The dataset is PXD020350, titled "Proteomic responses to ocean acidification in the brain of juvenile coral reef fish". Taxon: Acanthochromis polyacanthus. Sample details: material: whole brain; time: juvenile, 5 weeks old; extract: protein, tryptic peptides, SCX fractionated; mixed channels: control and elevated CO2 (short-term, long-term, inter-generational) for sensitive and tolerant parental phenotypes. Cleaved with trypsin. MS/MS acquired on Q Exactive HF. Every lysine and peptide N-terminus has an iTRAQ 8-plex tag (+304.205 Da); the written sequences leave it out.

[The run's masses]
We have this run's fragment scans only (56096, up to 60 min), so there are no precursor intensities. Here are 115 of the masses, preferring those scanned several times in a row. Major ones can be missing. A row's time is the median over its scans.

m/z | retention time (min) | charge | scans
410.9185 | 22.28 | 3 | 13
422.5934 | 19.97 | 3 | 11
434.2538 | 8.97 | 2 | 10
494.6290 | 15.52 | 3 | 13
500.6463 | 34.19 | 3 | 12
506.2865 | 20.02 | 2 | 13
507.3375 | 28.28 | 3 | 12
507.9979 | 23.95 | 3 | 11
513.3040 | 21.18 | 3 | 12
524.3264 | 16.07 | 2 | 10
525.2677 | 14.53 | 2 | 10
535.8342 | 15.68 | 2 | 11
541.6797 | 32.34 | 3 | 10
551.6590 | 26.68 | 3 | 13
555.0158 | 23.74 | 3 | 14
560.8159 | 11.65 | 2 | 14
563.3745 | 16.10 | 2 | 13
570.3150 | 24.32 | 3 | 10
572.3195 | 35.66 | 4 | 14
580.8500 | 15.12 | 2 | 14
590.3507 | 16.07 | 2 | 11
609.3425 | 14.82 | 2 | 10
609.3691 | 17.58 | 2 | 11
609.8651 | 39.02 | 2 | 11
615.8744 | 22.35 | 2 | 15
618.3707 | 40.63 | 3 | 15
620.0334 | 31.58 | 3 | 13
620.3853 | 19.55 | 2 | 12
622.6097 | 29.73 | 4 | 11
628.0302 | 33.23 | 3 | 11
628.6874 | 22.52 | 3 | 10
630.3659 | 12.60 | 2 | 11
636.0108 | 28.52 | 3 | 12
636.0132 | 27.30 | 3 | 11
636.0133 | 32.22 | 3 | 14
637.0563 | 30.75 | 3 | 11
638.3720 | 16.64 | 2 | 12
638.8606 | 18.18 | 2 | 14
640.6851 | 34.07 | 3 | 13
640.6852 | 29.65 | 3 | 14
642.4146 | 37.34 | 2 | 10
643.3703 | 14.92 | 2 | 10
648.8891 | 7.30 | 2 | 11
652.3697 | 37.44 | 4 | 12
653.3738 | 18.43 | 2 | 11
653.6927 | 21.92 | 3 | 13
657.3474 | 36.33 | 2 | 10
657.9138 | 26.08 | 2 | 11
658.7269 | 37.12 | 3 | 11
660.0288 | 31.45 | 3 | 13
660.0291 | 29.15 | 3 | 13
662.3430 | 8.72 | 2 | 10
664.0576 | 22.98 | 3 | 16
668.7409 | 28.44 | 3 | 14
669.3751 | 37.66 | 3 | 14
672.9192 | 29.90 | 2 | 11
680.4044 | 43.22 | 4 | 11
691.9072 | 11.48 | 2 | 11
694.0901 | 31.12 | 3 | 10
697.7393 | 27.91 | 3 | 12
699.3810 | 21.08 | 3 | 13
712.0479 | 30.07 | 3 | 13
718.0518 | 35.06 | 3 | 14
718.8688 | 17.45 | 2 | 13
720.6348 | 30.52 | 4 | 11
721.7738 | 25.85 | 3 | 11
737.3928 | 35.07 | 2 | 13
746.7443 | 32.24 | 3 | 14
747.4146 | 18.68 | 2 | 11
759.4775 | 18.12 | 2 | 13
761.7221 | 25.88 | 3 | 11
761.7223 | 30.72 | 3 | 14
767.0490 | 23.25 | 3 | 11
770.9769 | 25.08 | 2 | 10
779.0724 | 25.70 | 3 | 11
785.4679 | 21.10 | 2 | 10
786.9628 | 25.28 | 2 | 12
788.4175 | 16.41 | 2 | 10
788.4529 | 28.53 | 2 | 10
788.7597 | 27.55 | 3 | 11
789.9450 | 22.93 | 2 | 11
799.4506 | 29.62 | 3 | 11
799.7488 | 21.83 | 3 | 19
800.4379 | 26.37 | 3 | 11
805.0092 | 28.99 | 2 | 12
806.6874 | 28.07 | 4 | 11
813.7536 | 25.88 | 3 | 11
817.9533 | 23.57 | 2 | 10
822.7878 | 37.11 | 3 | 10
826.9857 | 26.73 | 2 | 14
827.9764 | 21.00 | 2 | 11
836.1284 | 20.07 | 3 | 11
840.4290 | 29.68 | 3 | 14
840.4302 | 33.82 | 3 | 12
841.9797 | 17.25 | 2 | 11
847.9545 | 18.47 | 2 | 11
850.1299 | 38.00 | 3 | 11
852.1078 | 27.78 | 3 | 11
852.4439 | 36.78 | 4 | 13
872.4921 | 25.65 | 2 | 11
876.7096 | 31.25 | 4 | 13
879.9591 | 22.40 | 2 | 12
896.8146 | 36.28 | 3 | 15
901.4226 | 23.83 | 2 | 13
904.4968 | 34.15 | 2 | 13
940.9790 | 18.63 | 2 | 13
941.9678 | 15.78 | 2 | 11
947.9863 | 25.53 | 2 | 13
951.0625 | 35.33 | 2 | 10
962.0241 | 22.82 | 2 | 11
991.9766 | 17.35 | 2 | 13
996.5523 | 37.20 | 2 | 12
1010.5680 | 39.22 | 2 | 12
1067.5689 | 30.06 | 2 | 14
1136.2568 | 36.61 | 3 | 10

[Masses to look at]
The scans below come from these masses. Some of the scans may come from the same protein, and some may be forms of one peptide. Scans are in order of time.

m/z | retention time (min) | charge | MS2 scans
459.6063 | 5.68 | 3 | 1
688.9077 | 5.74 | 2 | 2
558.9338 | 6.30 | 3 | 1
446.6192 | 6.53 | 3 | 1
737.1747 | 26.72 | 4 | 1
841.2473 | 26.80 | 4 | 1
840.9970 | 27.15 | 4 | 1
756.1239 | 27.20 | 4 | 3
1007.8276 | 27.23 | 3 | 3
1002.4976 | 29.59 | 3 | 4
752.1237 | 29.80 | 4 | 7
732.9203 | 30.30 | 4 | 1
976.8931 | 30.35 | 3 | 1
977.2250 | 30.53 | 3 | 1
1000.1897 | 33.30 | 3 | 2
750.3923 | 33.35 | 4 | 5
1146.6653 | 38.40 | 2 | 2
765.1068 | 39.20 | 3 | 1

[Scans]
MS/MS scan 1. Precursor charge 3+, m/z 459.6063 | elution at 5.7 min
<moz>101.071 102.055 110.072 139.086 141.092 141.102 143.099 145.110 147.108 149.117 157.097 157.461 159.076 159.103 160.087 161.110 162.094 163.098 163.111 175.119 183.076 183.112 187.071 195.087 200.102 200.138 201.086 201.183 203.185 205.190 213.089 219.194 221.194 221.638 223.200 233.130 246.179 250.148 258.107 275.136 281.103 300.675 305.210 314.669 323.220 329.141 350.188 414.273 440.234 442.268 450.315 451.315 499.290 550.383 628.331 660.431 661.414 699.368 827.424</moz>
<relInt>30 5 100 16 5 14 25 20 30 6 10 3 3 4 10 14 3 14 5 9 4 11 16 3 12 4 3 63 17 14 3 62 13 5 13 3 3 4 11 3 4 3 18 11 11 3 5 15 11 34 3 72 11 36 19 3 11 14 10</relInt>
Putative peptide: HGEAQVK
Posterior probability: 99%
Next best: none
From: Phosphoglycerate mutase (A0A3Q1FM62)
Fragment annotation:
101.071	immonium Q
102.055	immonium E
110.072	immonium H
221.638	b1²⁺
250.148	b2²⁺
258.107	internal-GEA
305.210	intact tag
314.669	b3²⁺
329.141	internal-EAQ
350.188	b4²⁺
414.273	a1
442.268	b1
451.315	y1
499.290	b2
550.383	y2
628.331	b3
660.431	y3-H2O
661.414	y3-NH3
699.368	b4
827.424	b5

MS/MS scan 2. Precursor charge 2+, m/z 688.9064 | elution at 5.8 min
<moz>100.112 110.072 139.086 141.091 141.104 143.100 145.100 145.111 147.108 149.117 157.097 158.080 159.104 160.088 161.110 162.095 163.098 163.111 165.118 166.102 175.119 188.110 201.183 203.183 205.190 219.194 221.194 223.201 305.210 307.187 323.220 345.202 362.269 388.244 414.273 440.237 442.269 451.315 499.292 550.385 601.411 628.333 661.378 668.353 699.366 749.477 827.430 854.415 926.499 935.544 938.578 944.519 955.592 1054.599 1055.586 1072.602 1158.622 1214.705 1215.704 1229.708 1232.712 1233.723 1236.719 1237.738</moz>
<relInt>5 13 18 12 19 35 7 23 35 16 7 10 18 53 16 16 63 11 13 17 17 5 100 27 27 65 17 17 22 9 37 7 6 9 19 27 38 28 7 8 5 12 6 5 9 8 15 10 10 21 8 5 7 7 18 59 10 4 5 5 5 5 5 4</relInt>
Same neutral mass as scan 1, in a different charge state and at about the same time. Recurring here: scan 1's b1, b2, b3, b4, b5, y1 and y2.
Putative peptide: HGEAQVK
Posterior probability: 99%
Next best: none
From: Phosphoglycerate mutase (A0A3Q1FM62)
Fragment annotation:
110.072	immonium H
305.210	intact tag
414.273	a1
442.269	b1
451.315	y1
499.292	b2
550.385	y2
628.333	b3
699.366	b4
749.477	y4
827.430	b5
926.499	b6
935.544	y6

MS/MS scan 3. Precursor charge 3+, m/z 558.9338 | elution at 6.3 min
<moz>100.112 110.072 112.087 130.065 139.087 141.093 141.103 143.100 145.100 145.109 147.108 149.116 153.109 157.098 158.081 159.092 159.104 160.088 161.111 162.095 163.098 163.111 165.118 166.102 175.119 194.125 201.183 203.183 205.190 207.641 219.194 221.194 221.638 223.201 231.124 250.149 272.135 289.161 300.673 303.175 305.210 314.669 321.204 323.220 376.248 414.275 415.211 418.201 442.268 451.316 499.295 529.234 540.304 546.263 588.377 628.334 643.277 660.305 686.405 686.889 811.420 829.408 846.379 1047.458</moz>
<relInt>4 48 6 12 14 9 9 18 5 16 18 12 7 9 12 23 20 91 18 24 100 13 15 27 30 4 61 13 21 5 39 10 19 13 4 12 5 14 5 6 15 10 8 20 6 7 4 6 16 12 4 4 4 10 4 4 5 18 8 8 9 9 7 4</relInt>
Putative peptide: HGESNWNQENR
Posterior probability: 99%
Next best: none
From: Phosphoglycerate mutase (A0A3Q1FM62)
Fragment annotation:
110.072	immonium H
112.087	immonium R-NH3
159.092	immonium W
175.119	y1
221.638	b1²⁺
250.149	b2²⁺
272.135	y2-NH3
289.161	y2
305.210	intact tag
314.669	b3²⁺
414.275	a1
415.211	b5²⁺
418.201	y3
442.268	b1
499.295	b2
529.234	y4-NH3
546.263	y4
628.334	b3
643.277	y5-NH3
660.305	y5
829.408	b5
846.379	y6
1047.458	y8

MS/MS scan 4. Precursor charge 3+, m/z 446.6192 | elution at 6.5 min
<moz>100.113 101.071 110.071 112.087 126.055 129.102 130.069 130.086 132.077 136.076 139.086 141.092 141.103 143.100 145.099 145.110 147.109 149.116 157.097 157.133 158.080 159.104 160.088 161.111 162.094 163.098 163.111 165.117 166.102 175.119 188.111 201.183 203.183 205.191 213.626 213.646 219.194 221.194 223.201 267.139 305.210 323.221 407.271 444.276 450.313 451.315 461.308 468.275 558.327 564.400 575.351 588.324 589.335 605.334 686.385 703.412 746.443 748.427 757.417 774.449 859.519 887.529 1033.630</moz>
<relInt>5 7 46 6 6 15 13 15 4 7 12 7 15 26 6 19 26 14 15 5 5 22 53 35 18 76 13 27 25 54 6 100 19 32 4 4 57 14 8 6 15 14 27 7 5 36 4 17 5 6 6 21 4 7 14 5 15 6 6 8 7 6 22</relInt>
Putative peptide: RGGQALK
Posterior probability: 90%
Next best: none
From: Phosphoglycerate mutase (A0A3Q1FM62)
Fragment annotation:
101.071	immonium Q
112.087	immonium R-NH3
305.210	intact tag
444.276	b6²⁺
451.315	y1
461.308	b1
558.327	b3-NH3
564.400	y2
575.351	b3
686.385	b4-NH3
703.412	b4
757.417	b5-NH3
774.449	b5
887.529	b6

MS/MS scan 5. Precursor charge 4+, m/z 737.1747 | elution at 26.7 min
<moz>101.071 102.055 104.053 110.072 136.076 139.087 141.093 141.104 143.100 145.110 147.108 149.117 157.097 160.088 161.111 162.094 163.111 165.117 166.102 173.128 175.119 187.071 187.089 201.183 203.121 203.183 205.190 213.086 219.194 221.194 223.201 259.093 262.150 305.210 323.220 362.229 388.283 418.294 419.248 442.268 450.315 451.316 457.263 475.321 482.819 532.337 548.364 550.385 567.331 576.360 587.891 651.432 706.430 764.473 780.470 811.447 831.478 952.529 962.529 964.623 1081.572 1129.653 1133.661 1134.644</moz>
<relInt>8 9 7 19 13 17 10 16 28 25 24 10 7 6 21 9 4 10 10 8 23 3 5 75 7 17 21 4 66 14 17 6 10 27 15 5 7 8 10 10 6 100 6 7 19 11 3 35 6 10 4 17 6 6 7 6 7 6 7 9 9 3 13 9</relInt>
Putative peptide: NLKPLGPM[Oxidation]QFLGDEETVK with an M+1 precursor
Posterior probability: 98%
Next best: none
From: a variant or close relative of Phosphoglycerate mutase (A0A3Q1FM62)
Fragment annotation:
101.071	immonium Q
102.055	immonium E
104.053	immonium M
305.210	intact tag
419.248	b1
451.316	y1
482.819	b3²⁺
532.337	b2
550.385	y2
587.891	b5²⁺
651.432	y3
780.470	y4
952.529	b12-NH3²⁺
964.623	b3
1081.572	y7

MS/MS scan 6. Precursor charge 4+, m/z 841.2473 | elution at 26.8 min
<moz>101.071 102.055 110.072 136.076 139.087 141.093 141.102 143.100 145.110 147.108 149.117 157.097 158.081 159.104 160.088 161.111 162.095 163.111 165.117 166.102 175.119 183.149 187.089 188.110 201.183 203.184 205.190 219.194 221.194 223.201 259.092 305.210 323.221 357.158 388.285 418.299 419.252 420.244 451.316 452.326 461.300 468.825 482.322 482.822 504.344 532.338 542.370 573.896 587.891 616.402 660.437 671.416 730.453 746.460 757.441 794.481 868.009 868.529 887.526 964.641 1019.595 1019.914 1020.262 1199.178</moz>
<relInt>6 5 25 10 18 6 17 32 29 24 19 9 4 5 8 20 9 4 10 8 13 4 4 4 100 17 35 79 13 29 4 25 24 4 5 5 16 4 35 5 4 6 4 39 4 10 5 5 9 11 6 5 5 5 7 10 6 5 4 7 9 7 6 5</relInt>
Putative peptide: NLKPLGPMQFLGDEETVKK with an M+1 precursor
Posterior probability: 99%
Next best: none
From: a variant or close relative of Phosphoglycerate mutase (A0A3Q1FM62)
Fragment annotation:
101.071	immonium Q
102.055	immonium E
305.210	intact tag
357.158	internal-PMQ
419.252	b1
451.316	y1
482.822	b3²⁺
504.344	a2
532.338	b2
542.370	y4²⁺
587.891	b5²⁺
616.402	b6²⁺
671.416	y6²⁺
730.453	b8²⁺
757.441	y8²⁺
794.481	b9²⁺
868.009	b10²⁺
887.526	y10²⁺
964.641	b3
1199.178	y16²⁺

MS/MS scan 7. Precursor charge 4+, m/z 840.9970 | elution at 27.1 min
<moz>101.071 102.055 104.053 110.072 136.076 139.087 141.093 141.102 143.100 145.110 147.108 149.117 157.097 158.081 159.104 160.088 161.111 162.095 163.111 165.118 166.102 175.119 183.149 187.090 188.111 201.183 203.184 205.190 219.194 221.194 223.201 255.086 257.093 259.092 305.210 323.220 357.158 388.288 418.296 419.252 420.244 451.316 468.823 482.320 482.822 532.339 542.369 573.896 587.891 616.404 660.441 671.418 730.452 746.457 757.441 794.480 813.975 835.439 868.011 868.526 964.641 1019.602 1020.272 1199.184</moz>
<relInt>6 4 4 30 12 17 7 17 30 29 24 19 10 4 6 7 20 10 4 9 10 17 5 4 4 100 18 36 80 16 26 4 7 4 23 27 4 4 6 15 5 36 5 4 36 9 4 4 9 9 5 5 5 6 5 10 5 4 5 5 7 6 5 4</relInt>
Putative peptide: NLKPLGPMQFLGDEETVKK
Posterior probability: 99%
Next best: none
From: a variant or close relative of Phosphoglycerate mutase (A0A3Q1FM62)
Fragment annotation:
101.071	immonium Q
102.055	immonium E
104.053	immonium M
305.210	intact tag
419.252	b1
451.316	y1
482.822	b3²⁺
532.339	b2
542.369	y4²⁺
587.891	b5²⁺
616.404	b6²⁺
671.418	y6²⁺
730.452	b8²⁺
757.441	y8²⁺
794.480	b9²⁺
813.975	y9²⁺
868.011	b10²⁺
964.641	b3
1199.184	y16²⁺

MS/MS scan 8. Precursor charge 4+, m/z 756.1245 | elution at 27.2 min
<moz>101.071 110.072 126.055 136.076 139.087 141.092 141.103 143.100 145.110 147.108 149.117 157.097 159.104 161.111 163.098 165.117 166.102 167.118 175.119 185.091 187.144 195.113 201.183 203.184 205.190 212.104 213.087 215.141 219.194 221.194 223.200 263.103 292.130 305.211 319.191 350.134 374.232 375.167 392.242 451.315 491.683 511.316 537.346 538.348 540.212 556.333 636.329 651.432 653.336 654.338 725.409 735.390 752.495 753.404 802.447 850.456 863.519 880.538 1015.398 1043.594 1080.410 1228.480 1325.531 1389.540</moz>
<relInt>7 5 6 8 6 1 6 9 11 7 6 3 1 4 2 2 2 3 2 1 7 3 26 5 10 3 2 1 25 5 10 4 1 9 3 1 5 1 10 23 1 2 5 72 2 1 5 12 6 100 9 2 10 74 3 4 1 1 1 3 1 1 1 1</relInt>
Putative peptide: SFDVPPPSM[Oxidation]DEGHDFYQTISK
Posterior probability: 99%
Next best: none
From: a variant or close relative of Phosphoglycerate mutase (A0A3Q1FM62)
Fragment annotation:
101.071	immonium Q
110.072	immonium H
136.076	immonium Y
157.097	internal-PS-CO
167.118	internal-PP-CO
185.091	internal-PS
195.113	internal-PP
263.103	internal-FD
292.130	internal-YQ
305.211	intact tag
392.242	b1
451.315	y1
511.316	a2
538.348	y2
636.329	b3-H2O
651.432	y3
654.338	b3
725.409	a4
735.390	b4-H2O
753.404	b4
850.456	b5
863.519	y5-NH3
880.538	y5
1043.594	y6

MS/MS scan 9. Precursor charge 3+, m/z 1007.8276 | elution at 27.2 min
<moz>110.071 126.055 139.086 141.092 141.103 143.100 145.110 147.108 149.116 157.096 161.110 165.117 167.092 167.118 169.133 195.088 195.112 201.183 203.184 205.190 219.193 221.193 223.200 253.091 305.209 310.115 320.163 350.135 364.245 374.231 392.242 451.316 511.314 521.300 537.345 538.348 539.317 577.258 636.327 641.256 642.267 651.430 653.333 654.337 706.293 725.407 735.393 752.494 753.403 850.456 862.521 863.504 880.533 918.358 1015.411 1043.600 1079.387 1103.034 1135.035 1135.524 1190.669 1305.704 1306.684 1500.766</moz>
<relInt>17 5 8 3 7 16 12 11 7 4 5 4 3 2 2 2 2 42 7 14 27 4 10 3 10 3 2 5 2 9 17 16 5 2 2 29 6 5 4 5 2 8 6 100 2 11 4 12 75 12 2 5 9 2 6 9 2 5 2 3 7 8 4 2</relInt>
Same neutral mass as scan 8, at another charge and at about the same time. The peaks in common include that scan's b3, b4, b5, y1, y2, y3, y5 and y6.
Putative peptide: SFDVPPPSM[Oxidation]DEGHDFYQTISK
Posterior probability: 99%
Next best: none
From: a variant or close relative of Phosphoglycerate mutase (A0A3Q1FM62)
Fragment annotation:
110.071	immonium H
167.092	internal-GH-CO
167.118	internal-PP-CO
195.088	internal-GH
195.112	internal-PP
253.091	internal-HD
305.209	intact tag
310.115	internal-GHD
364.245	a1
392.242	b1
451.316	y1
511.314	a2
521.300	b2-H2O
538.348	y2
539.317	b2
636.327	b3-H2O
641.256	internal-PPPSM[Oxidation]D
651.430	y3
654.337	b3
725.407	a4
735.393	b4-H2O
753.403	b4
850.456	b5
862.521	y5-H2O
863.504	y5-NH3
880.533	y5
1043.600	y6
1103.034	y17-CH4SO²⁺
1135.035	y17²⁺
1190.669	y7
1305.704	y8

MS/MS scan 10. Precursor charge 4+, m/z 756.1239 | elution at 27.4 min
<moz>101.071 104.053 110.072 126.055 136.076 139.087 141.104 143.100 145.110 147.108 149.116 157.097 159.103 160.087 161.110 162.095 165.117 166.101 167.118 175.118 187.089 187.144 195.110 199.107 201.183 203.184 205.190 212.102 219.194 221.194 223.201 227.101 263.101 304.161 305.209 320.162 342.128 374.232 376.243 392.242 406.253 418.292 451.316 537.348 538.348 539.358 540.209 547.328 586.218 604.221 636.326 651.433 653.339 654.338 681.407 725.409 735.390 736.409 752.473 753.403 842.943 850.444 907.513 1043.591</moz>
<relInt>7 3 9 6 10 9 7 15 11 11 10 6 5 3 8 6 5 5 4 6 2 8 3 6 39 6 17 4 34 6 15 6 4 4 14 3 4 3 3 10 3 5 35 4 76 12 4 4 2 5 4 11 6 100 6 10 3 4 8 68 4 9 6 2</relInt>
The same precursor as scan 8 and at about the same time. The peaks in common include scan 8's b1, b3, b4, y1, y2, y3 and y6.
Putative peptide: SFDVPPPSM[Oxidation]DEGHDFYQTISK
Posterior probability: 90%
Next best: none
From: a variant or close relative of Phosphoglycerate mutase (A0A3Q1FM62)
Fragment annotation:
101.071	immonium Q
104.053	immonium M
110.072	immonium H
136.076	immonium Y
167.118	internal-PP-CO
195.110	internal-PP
263.101	internal-FD
305.209	intact tag
392.242	b1
451.316	y1
538.348	y2
636.326	b3-H2O
651.433	y3
654.338	b3
725.409	a4
735.390	b4-H2O
752.473	y4
753.403	b4
1043.591	y6

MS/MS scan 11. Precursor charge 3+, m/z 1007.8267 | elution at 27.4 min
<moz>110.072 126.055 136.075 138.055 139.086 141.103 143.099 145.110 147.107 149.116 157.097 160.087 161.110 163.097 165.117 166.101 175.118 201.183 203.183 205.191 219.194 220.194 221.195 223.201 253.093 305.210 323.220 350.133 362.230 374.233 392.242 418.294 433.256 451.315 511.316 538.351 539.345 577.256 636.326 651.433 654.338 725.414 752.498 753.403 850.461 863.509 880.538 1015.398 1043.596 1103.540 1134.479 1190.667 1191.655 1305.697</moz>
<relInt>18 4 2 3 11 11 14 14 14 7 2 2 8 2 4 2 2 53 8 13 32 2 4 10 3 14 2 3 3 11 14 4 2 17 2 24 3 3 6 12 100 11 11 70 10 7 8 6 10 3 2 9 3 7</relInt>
Same precursor as scan 9 and at about the same time. The peaks in common include scan 9's b5, y1, y2, y3, y5, y6, y7 and y8.
Putative peptide: SFDVPPPSM[Oxidation]DEGHDFYQTISK
Posterior probability: 99%
Next best: none
From: a variant or close relative of Phosphoglycerate mutase (A0A3Q1FM62)
Fragment annotation:
110.072	immonium H
136.075	immonium Y
253.093	internal-HD
305.210	intact tag
392.242	b1
451.315	y1
511.316	a2
538.351	y2
636.326	b3-H2O
651.433	y3
654.338	b3
725.414	a4
753.403	b4
850.461	b5
863.509	y5-NH3
880.538	y5
1043.596	y6
1190.667	y7
1305.697	y8

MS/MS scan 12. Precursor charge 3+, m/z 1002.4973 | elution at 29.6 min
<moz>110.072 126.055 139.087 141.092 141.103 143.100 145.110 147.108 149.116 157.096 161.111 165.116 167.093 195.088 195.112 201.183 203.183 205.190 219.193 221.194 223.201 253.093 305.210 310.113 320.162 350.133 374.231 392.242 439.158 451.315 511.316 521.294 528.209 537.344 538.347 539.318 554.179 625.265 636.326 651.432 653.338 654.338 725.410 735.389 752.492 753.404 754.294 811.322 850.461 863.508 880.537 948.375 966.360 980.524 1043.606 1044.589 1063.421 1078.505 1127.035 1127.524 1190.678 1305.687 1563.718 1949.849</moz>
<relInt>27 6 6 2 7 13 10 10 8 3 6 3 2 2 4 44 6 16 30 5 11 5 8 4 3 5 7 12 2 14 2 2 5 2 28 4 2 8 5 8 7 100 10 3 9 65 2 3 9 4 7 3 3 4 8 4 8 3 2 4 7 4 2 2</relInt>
Against scan 11, the neutral mass is about 15.99 Da lighter. Recurring here: that scan's b5, y1, y2, y3, y5, y6, y7 and y8.
Putative peptide: SFDVPPPSMDEGHDFYQTISK
Posterior probability: 99%
Next best: none
From: a variant or close relative of Phosphoglycerate mutase (A0A3Q1FM62)
Fragment annotation:
110.072	immonium H
167.093	internal-GH-CO
195.088	internal-GH
195.112	internal-PP
253.093	internal-HD
305.210	intact tag
310.113	internal-GHD
392.242	b1
439.158	internal-DEGH
451.315	y1
511.316	a2
521.294	b2-H2O
528.209	internal-PPSMD
538.347	y2
539.318	b2
625.265	internal-PPPSMD
636.326	b3-H2O
651.432	y3
654.338	b3
725.410	a4
735.389	b4-H2O
752.492	y4
753.404	b4
850.461	b5
863.508	y5-NH3
880.537	y5
1043.606	y6
1078.505	y16²⁺
1127.035	y17²⁺
1127.524	b17²⁺
1190.678	y7
1305.687	y8
1563.718	b12

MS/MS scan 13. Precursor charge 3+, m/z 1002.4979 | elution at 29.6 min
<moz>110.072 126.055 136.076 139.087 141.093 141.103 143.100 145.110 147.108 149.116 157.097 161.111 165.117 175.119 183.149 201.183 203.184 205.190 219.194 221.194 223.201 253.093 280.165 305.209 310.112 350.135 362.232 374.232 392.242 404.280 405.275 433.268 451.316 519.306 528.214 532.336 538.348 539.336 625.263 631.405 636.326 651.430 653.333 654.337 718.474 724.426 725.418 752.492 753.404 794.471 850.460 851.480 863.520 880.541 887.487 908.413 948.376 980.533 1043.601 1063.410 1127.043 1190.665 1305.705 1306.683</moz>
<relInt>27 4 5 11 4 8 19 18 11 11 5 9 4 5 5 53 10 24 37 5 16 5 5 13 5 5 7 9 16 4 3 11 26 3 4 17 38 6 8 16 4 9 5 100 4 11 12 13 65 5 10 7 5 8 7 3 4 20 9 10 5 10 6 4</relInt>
The same precursor as scan 12 and at about the same time. Recurring here: scan 12's y2, y3, y4, y5, y6, y7, y8 and y17²⁺.
Putative peptide: SFDVPPPSMDEGHDFYQTISK
Posterior probability: 99%
Next best: none
From: a variant or close relative of Phosphoglycerate mutase (A0A3Q1FM62)
Fragment annotation:
110.072	immonium H
136.076	immonium Y
253.093	internal-HD
305.209	intact tag
310.112	internal-GHD
392.242	b1
451.316	y1
528.214	internal-PPSMD
538.348	y2
625.263	internal-PPPSMD
636.326	b3-H2O
651.430	y3
654.337	b3
752.492	y4
753.404	b4
850.460	b5
863.520	y5-NH3
880.541	y5
908.413	b14²⁺
1043.601	y6
1127.043	y17²⁺
1190.665	y7
1305.705	y8

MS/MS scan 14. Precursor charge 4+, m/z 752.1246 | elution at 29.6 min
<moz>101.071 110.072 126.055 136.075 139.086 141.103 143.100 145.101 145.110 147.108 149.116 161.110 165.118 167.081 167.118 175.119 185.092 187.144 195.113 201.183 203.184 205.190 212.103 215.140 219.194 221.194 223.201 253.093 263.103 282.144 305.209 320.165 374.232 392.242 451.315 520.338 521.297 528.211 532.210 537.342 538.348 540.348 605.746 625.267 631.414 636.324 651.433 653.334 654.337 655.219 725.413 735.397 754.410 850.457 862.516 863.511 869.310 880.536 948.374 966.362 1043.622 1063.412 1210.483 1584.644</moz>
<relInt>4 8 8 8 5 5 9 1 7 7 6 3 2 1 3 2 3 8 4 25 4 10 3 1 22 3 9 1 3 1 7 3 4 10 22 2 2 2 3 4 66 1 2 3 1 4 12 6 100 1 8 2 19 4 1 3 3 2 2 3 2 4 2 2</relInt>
Same neutral mass as scan 12, in a different charge state and at about the same time. Recurring here: that scan's b1, b3, b5, y1, y2, y3 and y5.
Putative peptide: SFDVPPPSMDEGHDFYQTISK
Posterior probability: 90%
Next best: none
From: a variant or close relative of Phosphoglycerate mutase (A0A3Q1FM62)
Fragment annotation:
101.071	immonium Q
110.072	immonium H
136.075	immonium Y
167.081	internal-PS-H2O
167.118	internal-PP-CO
185.092	internal-PS
187.144	internal-TI-CO
195.113	internal-PP
215.140	internal-TI
253.093	internal-HD
263.103	internal-FD
282.144	internal-PPS
305.209	intact tag
392.242	b1
451.315	y1
520.338	y2-H2O
521.297	b2-H2O
528.211	internal-PPSMD
538.348	y2
625.267	internal-PPPSMD
636.324	b3-H2O
651.433	y3
654.337	b3
735.397	b4-H2O
850.457	b5
862.516	y5-H2O
863.511	y5-NH3
880.536	y5

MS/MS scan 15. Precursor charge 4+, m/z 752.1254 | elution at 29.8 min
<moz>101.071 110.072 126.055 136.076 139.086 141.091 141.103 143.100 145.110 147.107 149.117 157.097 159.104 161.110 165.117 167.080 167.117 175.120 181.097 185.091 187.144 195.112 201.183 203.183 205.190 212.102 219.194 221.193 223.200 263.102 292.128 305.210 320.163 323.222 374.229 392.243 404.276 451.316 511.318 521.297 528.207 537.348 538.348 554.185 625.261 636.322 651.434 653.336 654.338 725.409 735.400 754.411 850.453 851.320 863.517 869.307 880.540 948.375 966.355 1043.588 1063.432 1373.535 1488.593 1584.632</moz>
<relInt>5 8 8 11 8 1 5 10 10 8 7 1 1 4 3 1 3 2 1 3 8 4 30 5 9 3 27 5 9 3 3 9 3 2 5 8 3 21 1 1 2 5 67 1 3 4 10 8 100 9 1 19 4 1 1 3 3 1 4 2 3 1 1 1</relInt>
The same neutral mass as scan 13, in a different charge state and at about the same time. The peaks in common include scan 13's b1, b3, b5, y1, y2, y3, y5 and y6.
Putative peptide: SFDVPPPSMDEGHDFYQTISK
Posterior probability: 90%
Next best: none
From: a variant or close relative of Phosphoglycerate mutase (A0A3Q1FM62)
Fragment annotation:
101.071	immonium Q
110.072	immonium H
136.076	immonium Y
157.097	internal-PS-CO
167.080	internal-PS-H2O
167.117	internal-PP-CO
185.091	internal-PS
195.112	internal-PP
263.102	internal-FD
292.128	internal-YQ
305.210	intact tag
392.243	b1
451.316	y1
511.318	a2
521.297	b2-H2O
528.207	internal-PPSMD
538.348	y2
625.261	internal-PPPSMD
636.322	b3-H2O
651.434	y3
654.338	b3
735.400	b4-H2O
850.453	b5
863.517	y5-NH3
880.540	y5
1043.588	y6

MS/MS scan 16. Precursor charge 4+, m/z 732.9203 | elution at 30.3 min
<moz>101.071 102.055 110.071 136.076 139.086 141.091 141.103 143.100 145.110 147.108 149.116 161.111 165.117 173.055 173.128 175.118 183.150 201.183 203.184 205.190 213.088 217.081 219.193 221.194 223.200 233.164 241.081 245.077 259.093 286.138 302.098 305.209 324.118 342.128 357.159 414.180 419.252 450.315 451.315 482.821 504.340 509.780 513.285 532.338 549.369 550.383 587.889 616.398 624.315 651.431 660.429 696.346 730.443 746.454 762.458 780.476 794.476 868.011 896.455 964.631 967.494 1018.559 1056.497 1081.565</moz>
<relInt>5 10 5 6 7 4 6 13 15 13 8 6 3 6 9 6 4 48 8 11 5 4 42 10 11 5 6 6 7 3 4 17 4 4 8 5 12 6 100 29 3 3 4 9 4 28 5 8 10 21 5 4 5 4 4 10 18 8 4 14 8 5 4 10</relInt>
Relative to scan 7, the neutral mass is about 432.31 Da lighter. Shared peaks include that scan's b3, b3²⁺, b5²⁺, b6²⁺, b8²⁺, b9²⁺, b10²⁺ and y1.
Putative peptide: NLKPLGPMQFLGDEETVK
Posterior probability: 99%
Next best: none
From: a variant or close relative of Phosphoglycerate mutase (A0A3Q1FM62)
Fragment annotation:
101.071	immonium Q
102.055	immonium E
173.055	internal-GD
217.081	internal-DE-CO
241.081	internal-EE-H2O
245.077	internal-DE
259.093	internal-EE
286.138	internal-LGD
302.098	internal-GDE
305.209	intact tag
357.159	internal-PMQ
414.180	internal-GPMQ
419.252	b1
451.315	y1
482.821	b3²⁺
504.340	a2
532.338	b2
550.383	y2
587.889	b5²⁺
616.398	b6²⁺
624.315	internal-PLGPMQ
651.431	y3
730.443	b8²⁺
762.458	y4-H2O
780.476	y4
794.476	b9²⁺
868.011	b10²⁺
964.631	b3
1081.565	y7

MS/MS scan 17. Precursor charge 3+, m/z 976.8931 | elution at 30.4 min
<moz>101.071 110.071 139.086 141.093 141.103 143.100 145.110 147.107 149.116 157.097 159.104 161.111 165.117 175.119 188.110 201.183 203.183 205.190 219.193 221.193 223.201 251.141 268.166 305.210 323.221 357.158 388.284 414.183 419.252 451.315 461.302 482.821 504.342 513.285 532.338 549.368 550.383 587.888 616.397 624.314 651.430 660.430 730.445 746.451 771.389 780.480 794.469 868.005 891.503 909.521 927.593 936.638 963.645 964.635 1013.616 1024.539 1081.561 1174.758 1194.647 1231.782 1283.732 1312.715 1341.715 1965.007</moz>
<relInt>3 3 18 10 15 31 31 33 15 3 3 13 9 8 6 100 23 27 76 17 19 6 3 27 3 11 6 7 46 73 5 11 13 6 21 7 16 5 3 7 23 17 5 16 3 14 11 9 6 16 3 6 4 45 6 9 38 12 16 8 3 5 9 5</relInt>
Same neutral mass as scan 16, at another charge and at about the same time. Shared peaks include scan 16's b8²⁺, b9²⁺, b10²⁺, y1, y2, y3, y4 and y7.
Putative peptide: NLKPLGPMQFLGDEETVK
Posterior probability: 99%
Next best: none
From: a variant or close relative of Phosphoglycerate mutase (A0A3Q1FM62)
Fragment annotation:
101.071	immonium Q
268.166	internal-PLG
305.210	intact tag
357.158	internal-PMQ
419.252	b1
451.315	y1
482.821	b3²⁺
504.342	a2
532.338	b2
550.383	y2
587.888	b5²⁺
616.397	b6²⁺
624.314	internal-PLGPMQ
651.430	y3
730.445	b8²⁺
780.480	y4
794.469	b9²⁺
868.005	b10²⁺
891.503	y5-H2O
909.521	y5
936.638	a3
964.635	b3
1024.539	y6
1081.561	y7
1174.758	b5
1194.647	y8
1231.782	b6
1341.715	y9
1965.007	y15

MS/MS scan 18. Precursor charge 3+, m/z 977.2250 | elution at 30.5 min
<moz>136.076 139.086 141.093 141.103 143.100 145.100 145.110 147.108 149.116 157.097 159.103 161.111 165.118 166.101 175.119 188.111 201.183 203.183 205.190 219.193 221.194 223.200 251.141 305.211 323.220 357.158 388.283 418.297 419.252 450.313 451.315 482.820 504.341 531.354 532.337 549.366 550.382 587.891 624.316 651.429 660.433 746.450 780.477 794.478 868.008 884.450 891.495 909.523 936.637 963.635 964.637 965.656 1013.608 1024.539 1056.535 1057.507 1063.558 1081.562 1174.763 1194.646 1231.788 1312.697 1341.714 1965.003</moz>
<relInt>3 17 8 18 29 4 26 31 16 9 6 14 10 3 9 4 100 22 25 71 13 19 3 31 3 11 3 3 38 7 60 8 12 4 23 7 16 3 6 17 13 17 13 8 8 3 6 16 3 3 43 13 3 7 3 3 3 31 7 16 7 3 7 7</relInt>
Putative peptide: NLKPLGPMQFLGDEETVK with an M+1 precursor
Posterior probability: 99%
Next best: none
From: a variant or close relative of Phosphoglycerate mutase (A0A3Q1FM62)
Fragment annotation:
305.211	intact tag
357.158	internal-PMQ
419.252	b1
451.315	y1
482.820	b3²⁺
504.341	a2
531.354	b4²⁺
532.337	b2
550.382	y2
587.891	b5²⁺
624.316	internal-PLGPMQ
651.429	y3
780.477	y4
794.478	b9²⁺
868.008	b10²⁺
891.495	y5-H2O
909.523	y5
936.637	a3
964.637	b3
1024.539	y6
1063.558	y7-H2O
1081.562	y7
1174.763	b5
1194.646	y8
1231.788	b6
1341.714	y9
1965.003	y15

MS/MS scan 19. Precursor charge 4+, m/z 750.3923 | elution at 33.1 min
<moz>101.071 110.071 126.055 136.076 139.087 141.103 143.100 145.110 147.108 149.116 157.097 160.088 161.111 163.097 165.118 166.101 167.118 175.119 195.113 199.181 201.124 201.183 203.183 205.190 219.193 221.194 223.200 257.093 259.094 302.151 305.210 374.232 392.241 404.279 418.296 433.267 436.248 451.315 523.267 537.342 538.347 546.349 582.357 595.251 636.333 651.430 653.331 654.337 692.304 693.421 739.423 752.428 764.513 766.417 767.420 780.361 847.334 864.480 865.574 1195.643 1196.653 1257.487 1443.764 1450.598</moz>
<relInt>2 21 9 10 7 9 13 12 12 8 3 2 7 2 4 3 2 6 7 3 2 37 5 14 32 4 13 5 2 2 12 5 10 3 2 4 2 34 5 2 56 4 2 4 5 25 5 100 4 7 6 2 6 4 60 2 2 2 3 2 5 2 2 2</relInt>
Putative peptide: SFDIPPPPMGPDHDYYTIISK
Posterior probability: 99%
Next best: none
From: Phosphoglycerate mutase (A0A3Q1FM62)
Fragment annotation:
110.071	immonium H
136.076	immonium Y
167.118	internal-PP-CO
195.113	internal-PP
201.124	internal-IS
305.210	intact tag
392.241	b1
451.315	y1
538.347	y2
595.251	internal-PPMGPD
651.430	y3
654.337	b3
739.423	a4
764.513	y4
767.420	b4
864.480	b5
1443.764	y9

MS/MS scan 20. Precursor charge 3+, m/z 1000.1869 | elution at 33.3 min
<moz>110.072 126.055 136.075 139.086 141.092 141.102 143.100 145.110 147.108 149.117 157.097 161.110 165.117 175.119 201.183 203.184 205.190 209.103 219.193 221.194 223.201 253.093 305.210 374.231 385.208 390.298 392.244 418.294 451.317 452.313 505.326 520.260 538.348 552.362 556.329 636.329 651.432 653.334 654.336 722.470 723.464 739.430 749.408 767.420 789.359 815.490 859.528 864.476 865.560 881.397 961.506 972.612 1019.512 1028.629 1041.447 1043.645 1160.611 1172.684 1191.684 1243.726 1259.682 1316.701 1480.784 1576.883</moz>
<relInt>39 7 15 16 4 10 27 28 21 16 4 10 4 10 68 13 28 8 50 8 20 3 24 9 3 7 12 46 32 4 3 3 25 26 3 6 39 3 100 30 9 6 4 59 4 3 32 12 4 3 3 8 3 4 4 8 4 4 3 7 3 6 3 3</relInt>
The same neutral mass as scan 19, in a different charge state and at about the same time. Shared peaks include that scan's b1, b3, b4, b5, y1, y2 and y3.
Putative peptide: SFDIPPPPMGPDHDYYTIISK
Posterior probability: 99%
Next best: none
From: Phosphoglycerate mutase (A0A3Q1FM62)
Fragment annotation:
110.072	immonium H
136.075	immonium Y
305.210	intact tag
392.244	b1
451.317	y1
520.260	internal-PPPPM
538.348	y2
636.329	b3-H2O
651.432	y3
654.336	b3
739.430	a4
749.408	b4-H2O
767.420	b4
864.476	b5
865.560	y5
1019.512	y15²⁺
1028.629	y6
1191.684	y7

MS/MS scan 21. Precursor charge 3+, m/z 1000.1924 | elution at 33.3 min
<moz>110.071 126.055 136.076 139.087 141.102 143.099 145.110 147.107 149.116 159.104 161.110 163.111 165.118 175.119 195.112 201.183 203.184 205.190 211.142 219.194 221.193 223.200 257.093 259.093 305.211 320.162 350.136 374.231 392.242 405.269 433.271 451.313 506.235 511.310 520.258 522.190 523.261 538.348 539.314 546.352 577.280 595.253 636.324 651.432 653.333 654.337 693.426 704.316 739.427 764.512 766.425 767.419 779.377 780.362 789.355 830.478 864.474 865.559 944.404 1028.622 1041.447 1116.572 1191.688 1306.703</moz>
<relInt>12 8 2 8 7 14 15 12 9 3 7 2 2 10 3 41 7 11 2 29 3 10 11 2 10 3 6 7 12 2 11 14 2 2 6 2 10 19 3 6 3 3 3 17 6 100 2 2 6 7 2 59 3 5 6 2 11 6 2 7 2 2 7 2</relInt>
The same neutral mass as scan 19, in a different charge state and at about the same time. Recurring here: scan 19's b1, b3, b4, b5, y1, y2, y3 and y4.
Putative peptide: SFDIPPPPMGPDHDYYTIISK
Posterior probability: 90%
Next best: none
From: Phosphoglycerate mutase (A0A3Q1FM62)
Fragment annotation:
110.071	immonium H
136.076	immonium Y
195.112	internal-PP
211.142	internal-IP
305.211	intact tag
392.242	b1
451.313	y1
511.310	a2
520.258	internal-PPPPM
538.348	y2
539.314	b2
577.280	internal-PPPPMG
595.253	internal-PPMGPD
636.324	b3-H2O
651.432	y3
654.337	b3
739.427	a4
764.512	y4
767.419	b4
864.474	b5
865.559	y5
1028.622	y6
1116.572	y17²⁺
1191.688	y7
1306.703	y8

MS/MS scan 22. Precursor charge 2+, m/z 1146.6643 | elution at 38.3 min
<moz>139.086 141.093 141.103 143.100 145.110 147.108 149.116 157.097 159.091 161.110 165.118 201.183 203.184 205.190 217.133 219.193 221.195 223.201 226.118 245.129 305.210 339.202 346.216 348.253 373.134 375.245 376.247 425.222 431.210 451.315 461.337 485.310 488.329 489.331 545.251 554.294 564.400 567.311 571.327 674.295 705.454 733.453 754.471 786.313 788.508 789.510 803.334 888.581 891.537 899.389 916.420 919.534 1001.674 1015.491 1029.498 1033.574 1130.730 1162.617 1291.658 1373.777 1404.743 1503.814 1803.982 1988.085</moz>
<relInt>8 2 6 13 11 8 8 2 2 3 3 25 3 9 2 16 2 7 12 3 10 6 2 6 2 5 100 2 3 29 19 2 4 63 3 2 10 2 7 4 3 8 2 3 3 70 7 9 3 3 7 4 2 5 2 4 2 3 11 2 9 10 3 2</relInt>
Putative peptide: ALPFWNEEIVPQIK
Posterior probability: 99%
Next best: none
From: a variant or close relative of Phosphoglycerate mutase (A0A3Q1FM62)
Fragment annotation:
159.091	immonium W
217.133	internal-PF-CO
226.118	internal-PQ
245.129	internal-PF
305.210	intact tag
339.202	internal-PQI
348.253	a1
373.134	internal-NEE
376.247	b1
451.315	y1
461.337	a2
489.331	b2
545.251	internal-PFWN
564.400	y2
674.295	internal-PFWNE
705.454	a4
733.453	b4
789.510	y4
803.334	internal-PFWNEE
888.581	y5
891.537	a5
919.534	b5
1001.674	y6
1033.574	b6
1162.617	b7
1291.658	b8
1373.777	y9
1404.743	b9
1503.814	b10
1803.982	y12

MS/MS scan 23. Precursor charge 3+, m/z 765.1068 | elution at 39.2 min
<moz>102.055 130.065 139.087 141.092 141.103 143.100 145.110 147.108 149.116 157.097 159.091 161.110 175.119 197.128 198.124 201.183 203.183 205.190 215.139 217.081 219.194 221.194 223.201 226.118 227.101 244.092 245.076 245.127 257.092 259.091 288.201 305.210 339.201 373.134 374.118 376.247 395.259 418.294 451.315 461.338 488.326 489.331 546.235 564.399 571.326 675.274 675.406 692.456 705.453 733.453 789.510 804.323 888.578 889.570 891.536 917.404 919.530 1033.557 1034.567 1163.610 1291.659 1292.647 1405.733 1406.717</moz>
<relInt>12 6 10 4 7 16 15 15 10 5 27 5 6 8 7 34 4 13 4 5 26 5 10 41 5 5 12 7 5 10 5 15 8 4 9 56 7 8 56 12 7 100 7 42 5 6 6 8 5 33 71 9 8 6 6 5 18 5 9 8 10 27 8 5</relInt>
Compared with scan 22, the neutral mass is about 0.98 Da heavier. The peaks in common include scan 22's b1, b2, b4, b5, y1, y2, y4 and y5. Shifted by that mass: scan 22's b6 to 1034.567, b7 to 1163.610, b8 to 1292.647, b9 to 1405.733.
Putative peptide: ALPFWN[Deamidated]EEIVPQIK
Posterior probability: 98%
Next best: none
From: a variant or close relative of Phosphoglycerate mutase (A0A3Q1FM62)
Fragment annotation:
102.055	immonium E
159.091	immonium W
197.128	internal-VP
198.124	internal-PQ-CO
217.081	internal-N[Deamidated]E-CO
226.118	internal-PQ
245.076	internal-N[Deamidated]E
245.127	internal-PF
259.091	internal-EE
305.210	intact tag
339.201	internal-PQI
374.118	internal-N[Deamidated]EE
376.247	b1
395.259	y4²⁺
451.315	y1
461.338	a2
489.331	b2
546.235	internal-PFWN[Deamidated]
564.399	y2
675.274	internal-PFWN[Deamidated]E
692.456	y3
705.453	a4
733.453	b4
789.510	y4
888.578	y5
891.536	a5
919.530	b5
1034.567	b6
1163.610	b7
1292.647	b8
1405.733	b9

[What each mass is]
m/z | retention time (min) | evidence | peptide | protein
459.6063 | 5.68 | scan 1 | HGEAQVK | Phosphoglycerate mutase (A0A3Q1FM62)
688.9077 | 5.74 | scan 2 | HGEAQVK | Phosphoglycerate mutase (A0A3Q1FM62)
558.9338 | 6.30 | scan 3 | HGESNWNQENR | Phosphoglycerate mutase (A0A3Q1FM62)
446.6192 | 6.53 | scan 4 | RGGQALK | Phosphoglycerate mutase (A0A3Q1FM62)
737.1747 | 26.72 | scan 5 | NLKPLGPM[Oxidation]QFLGDEETVK with an M+1 precursor | a variant or close relative of Phosphoglycerate mutase (A0A3Q1FM62)
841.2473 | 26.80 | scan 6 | NLKPLGPMQFLGDEETVKK with an M+1 precursor | a variant or close relative of Phosphoglycerate mutase (A0A3Q1FM62)
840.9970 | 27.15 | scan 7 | NLKPLGPMQFLGDEETVKK | a variant or close relative of Phosphoglycerate mutase (A0A3Q1FM62)
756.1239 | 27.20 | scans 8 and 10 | SFDVPPPSM[Oxidation]DEGHDFYQTISK | a variant or close relative of Phosphoglycerate mutase (A0A3Q1FM62)
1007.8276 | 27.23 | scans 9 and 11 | SFDVPPPSM[Oxidation]DEGHDFYQTISK | a variant or close relative of Phosphoglycerate mutase (A0A3Q1FM62)
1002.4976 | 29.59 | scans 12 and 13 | SFDVPPPSMDEGHDFYQTISK | a variant or close relative of Phosphoglycerate mutase (A0A3Q1FM62)
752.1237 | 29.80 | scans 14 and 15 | SFDVPPPSMDEGHDFYQTISK | a variant or close relative of Phosphoglycerate mutase (A0A3Q1FM62)
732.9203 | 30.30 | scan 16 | NLKPLGPMQFLGDEETVK | a variant or close relative of Phosphoglycerate mutase (A0A3Q1FM62)
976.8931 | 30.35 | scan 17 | NLKPLGPMQFLGDEETVK | a variant or close relative of Phosphoglycerate mutase (A0A3Q1FM62)
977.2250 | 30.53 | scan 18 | NLKPLGPMQFLGDEETVK with an M+1 precursor | a variant or close relative of Phosphoglycerate mutase (A0A3Q1FM62)
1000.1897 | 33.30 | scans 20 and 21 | SFDIPPPPMGPDHDYYTIISK | Phosphoglycerate mutase (A0A3Q1FM62)
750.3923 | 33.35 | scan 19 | SFDIPPPPMGPDHDYYTIISK | Phosphoglycerate mutase (A0A3Q1FM62)
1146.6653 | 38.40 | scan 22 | ALPFWNEEIVPQIK | a variant or close relative of Phosphoglycerate mutase (A0A3Q1FM62)
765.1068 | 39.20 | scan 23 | ALPFWN[Deamidated]EEIVPQIK | a variant or close relative of Phosphoglycerate mutase (A0A3Q1FM62)

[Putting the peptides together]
- Scans 1, 2, 3, 4, 5, 6, 7, 8, 9, 10, 11, 12, 13, 14, 15, 16, 17, 18, 19, 20, 21, 22 and 23: 8 peptides of Phosphoglycerate mutase (A0A3Q1FM62) or of its close relatives.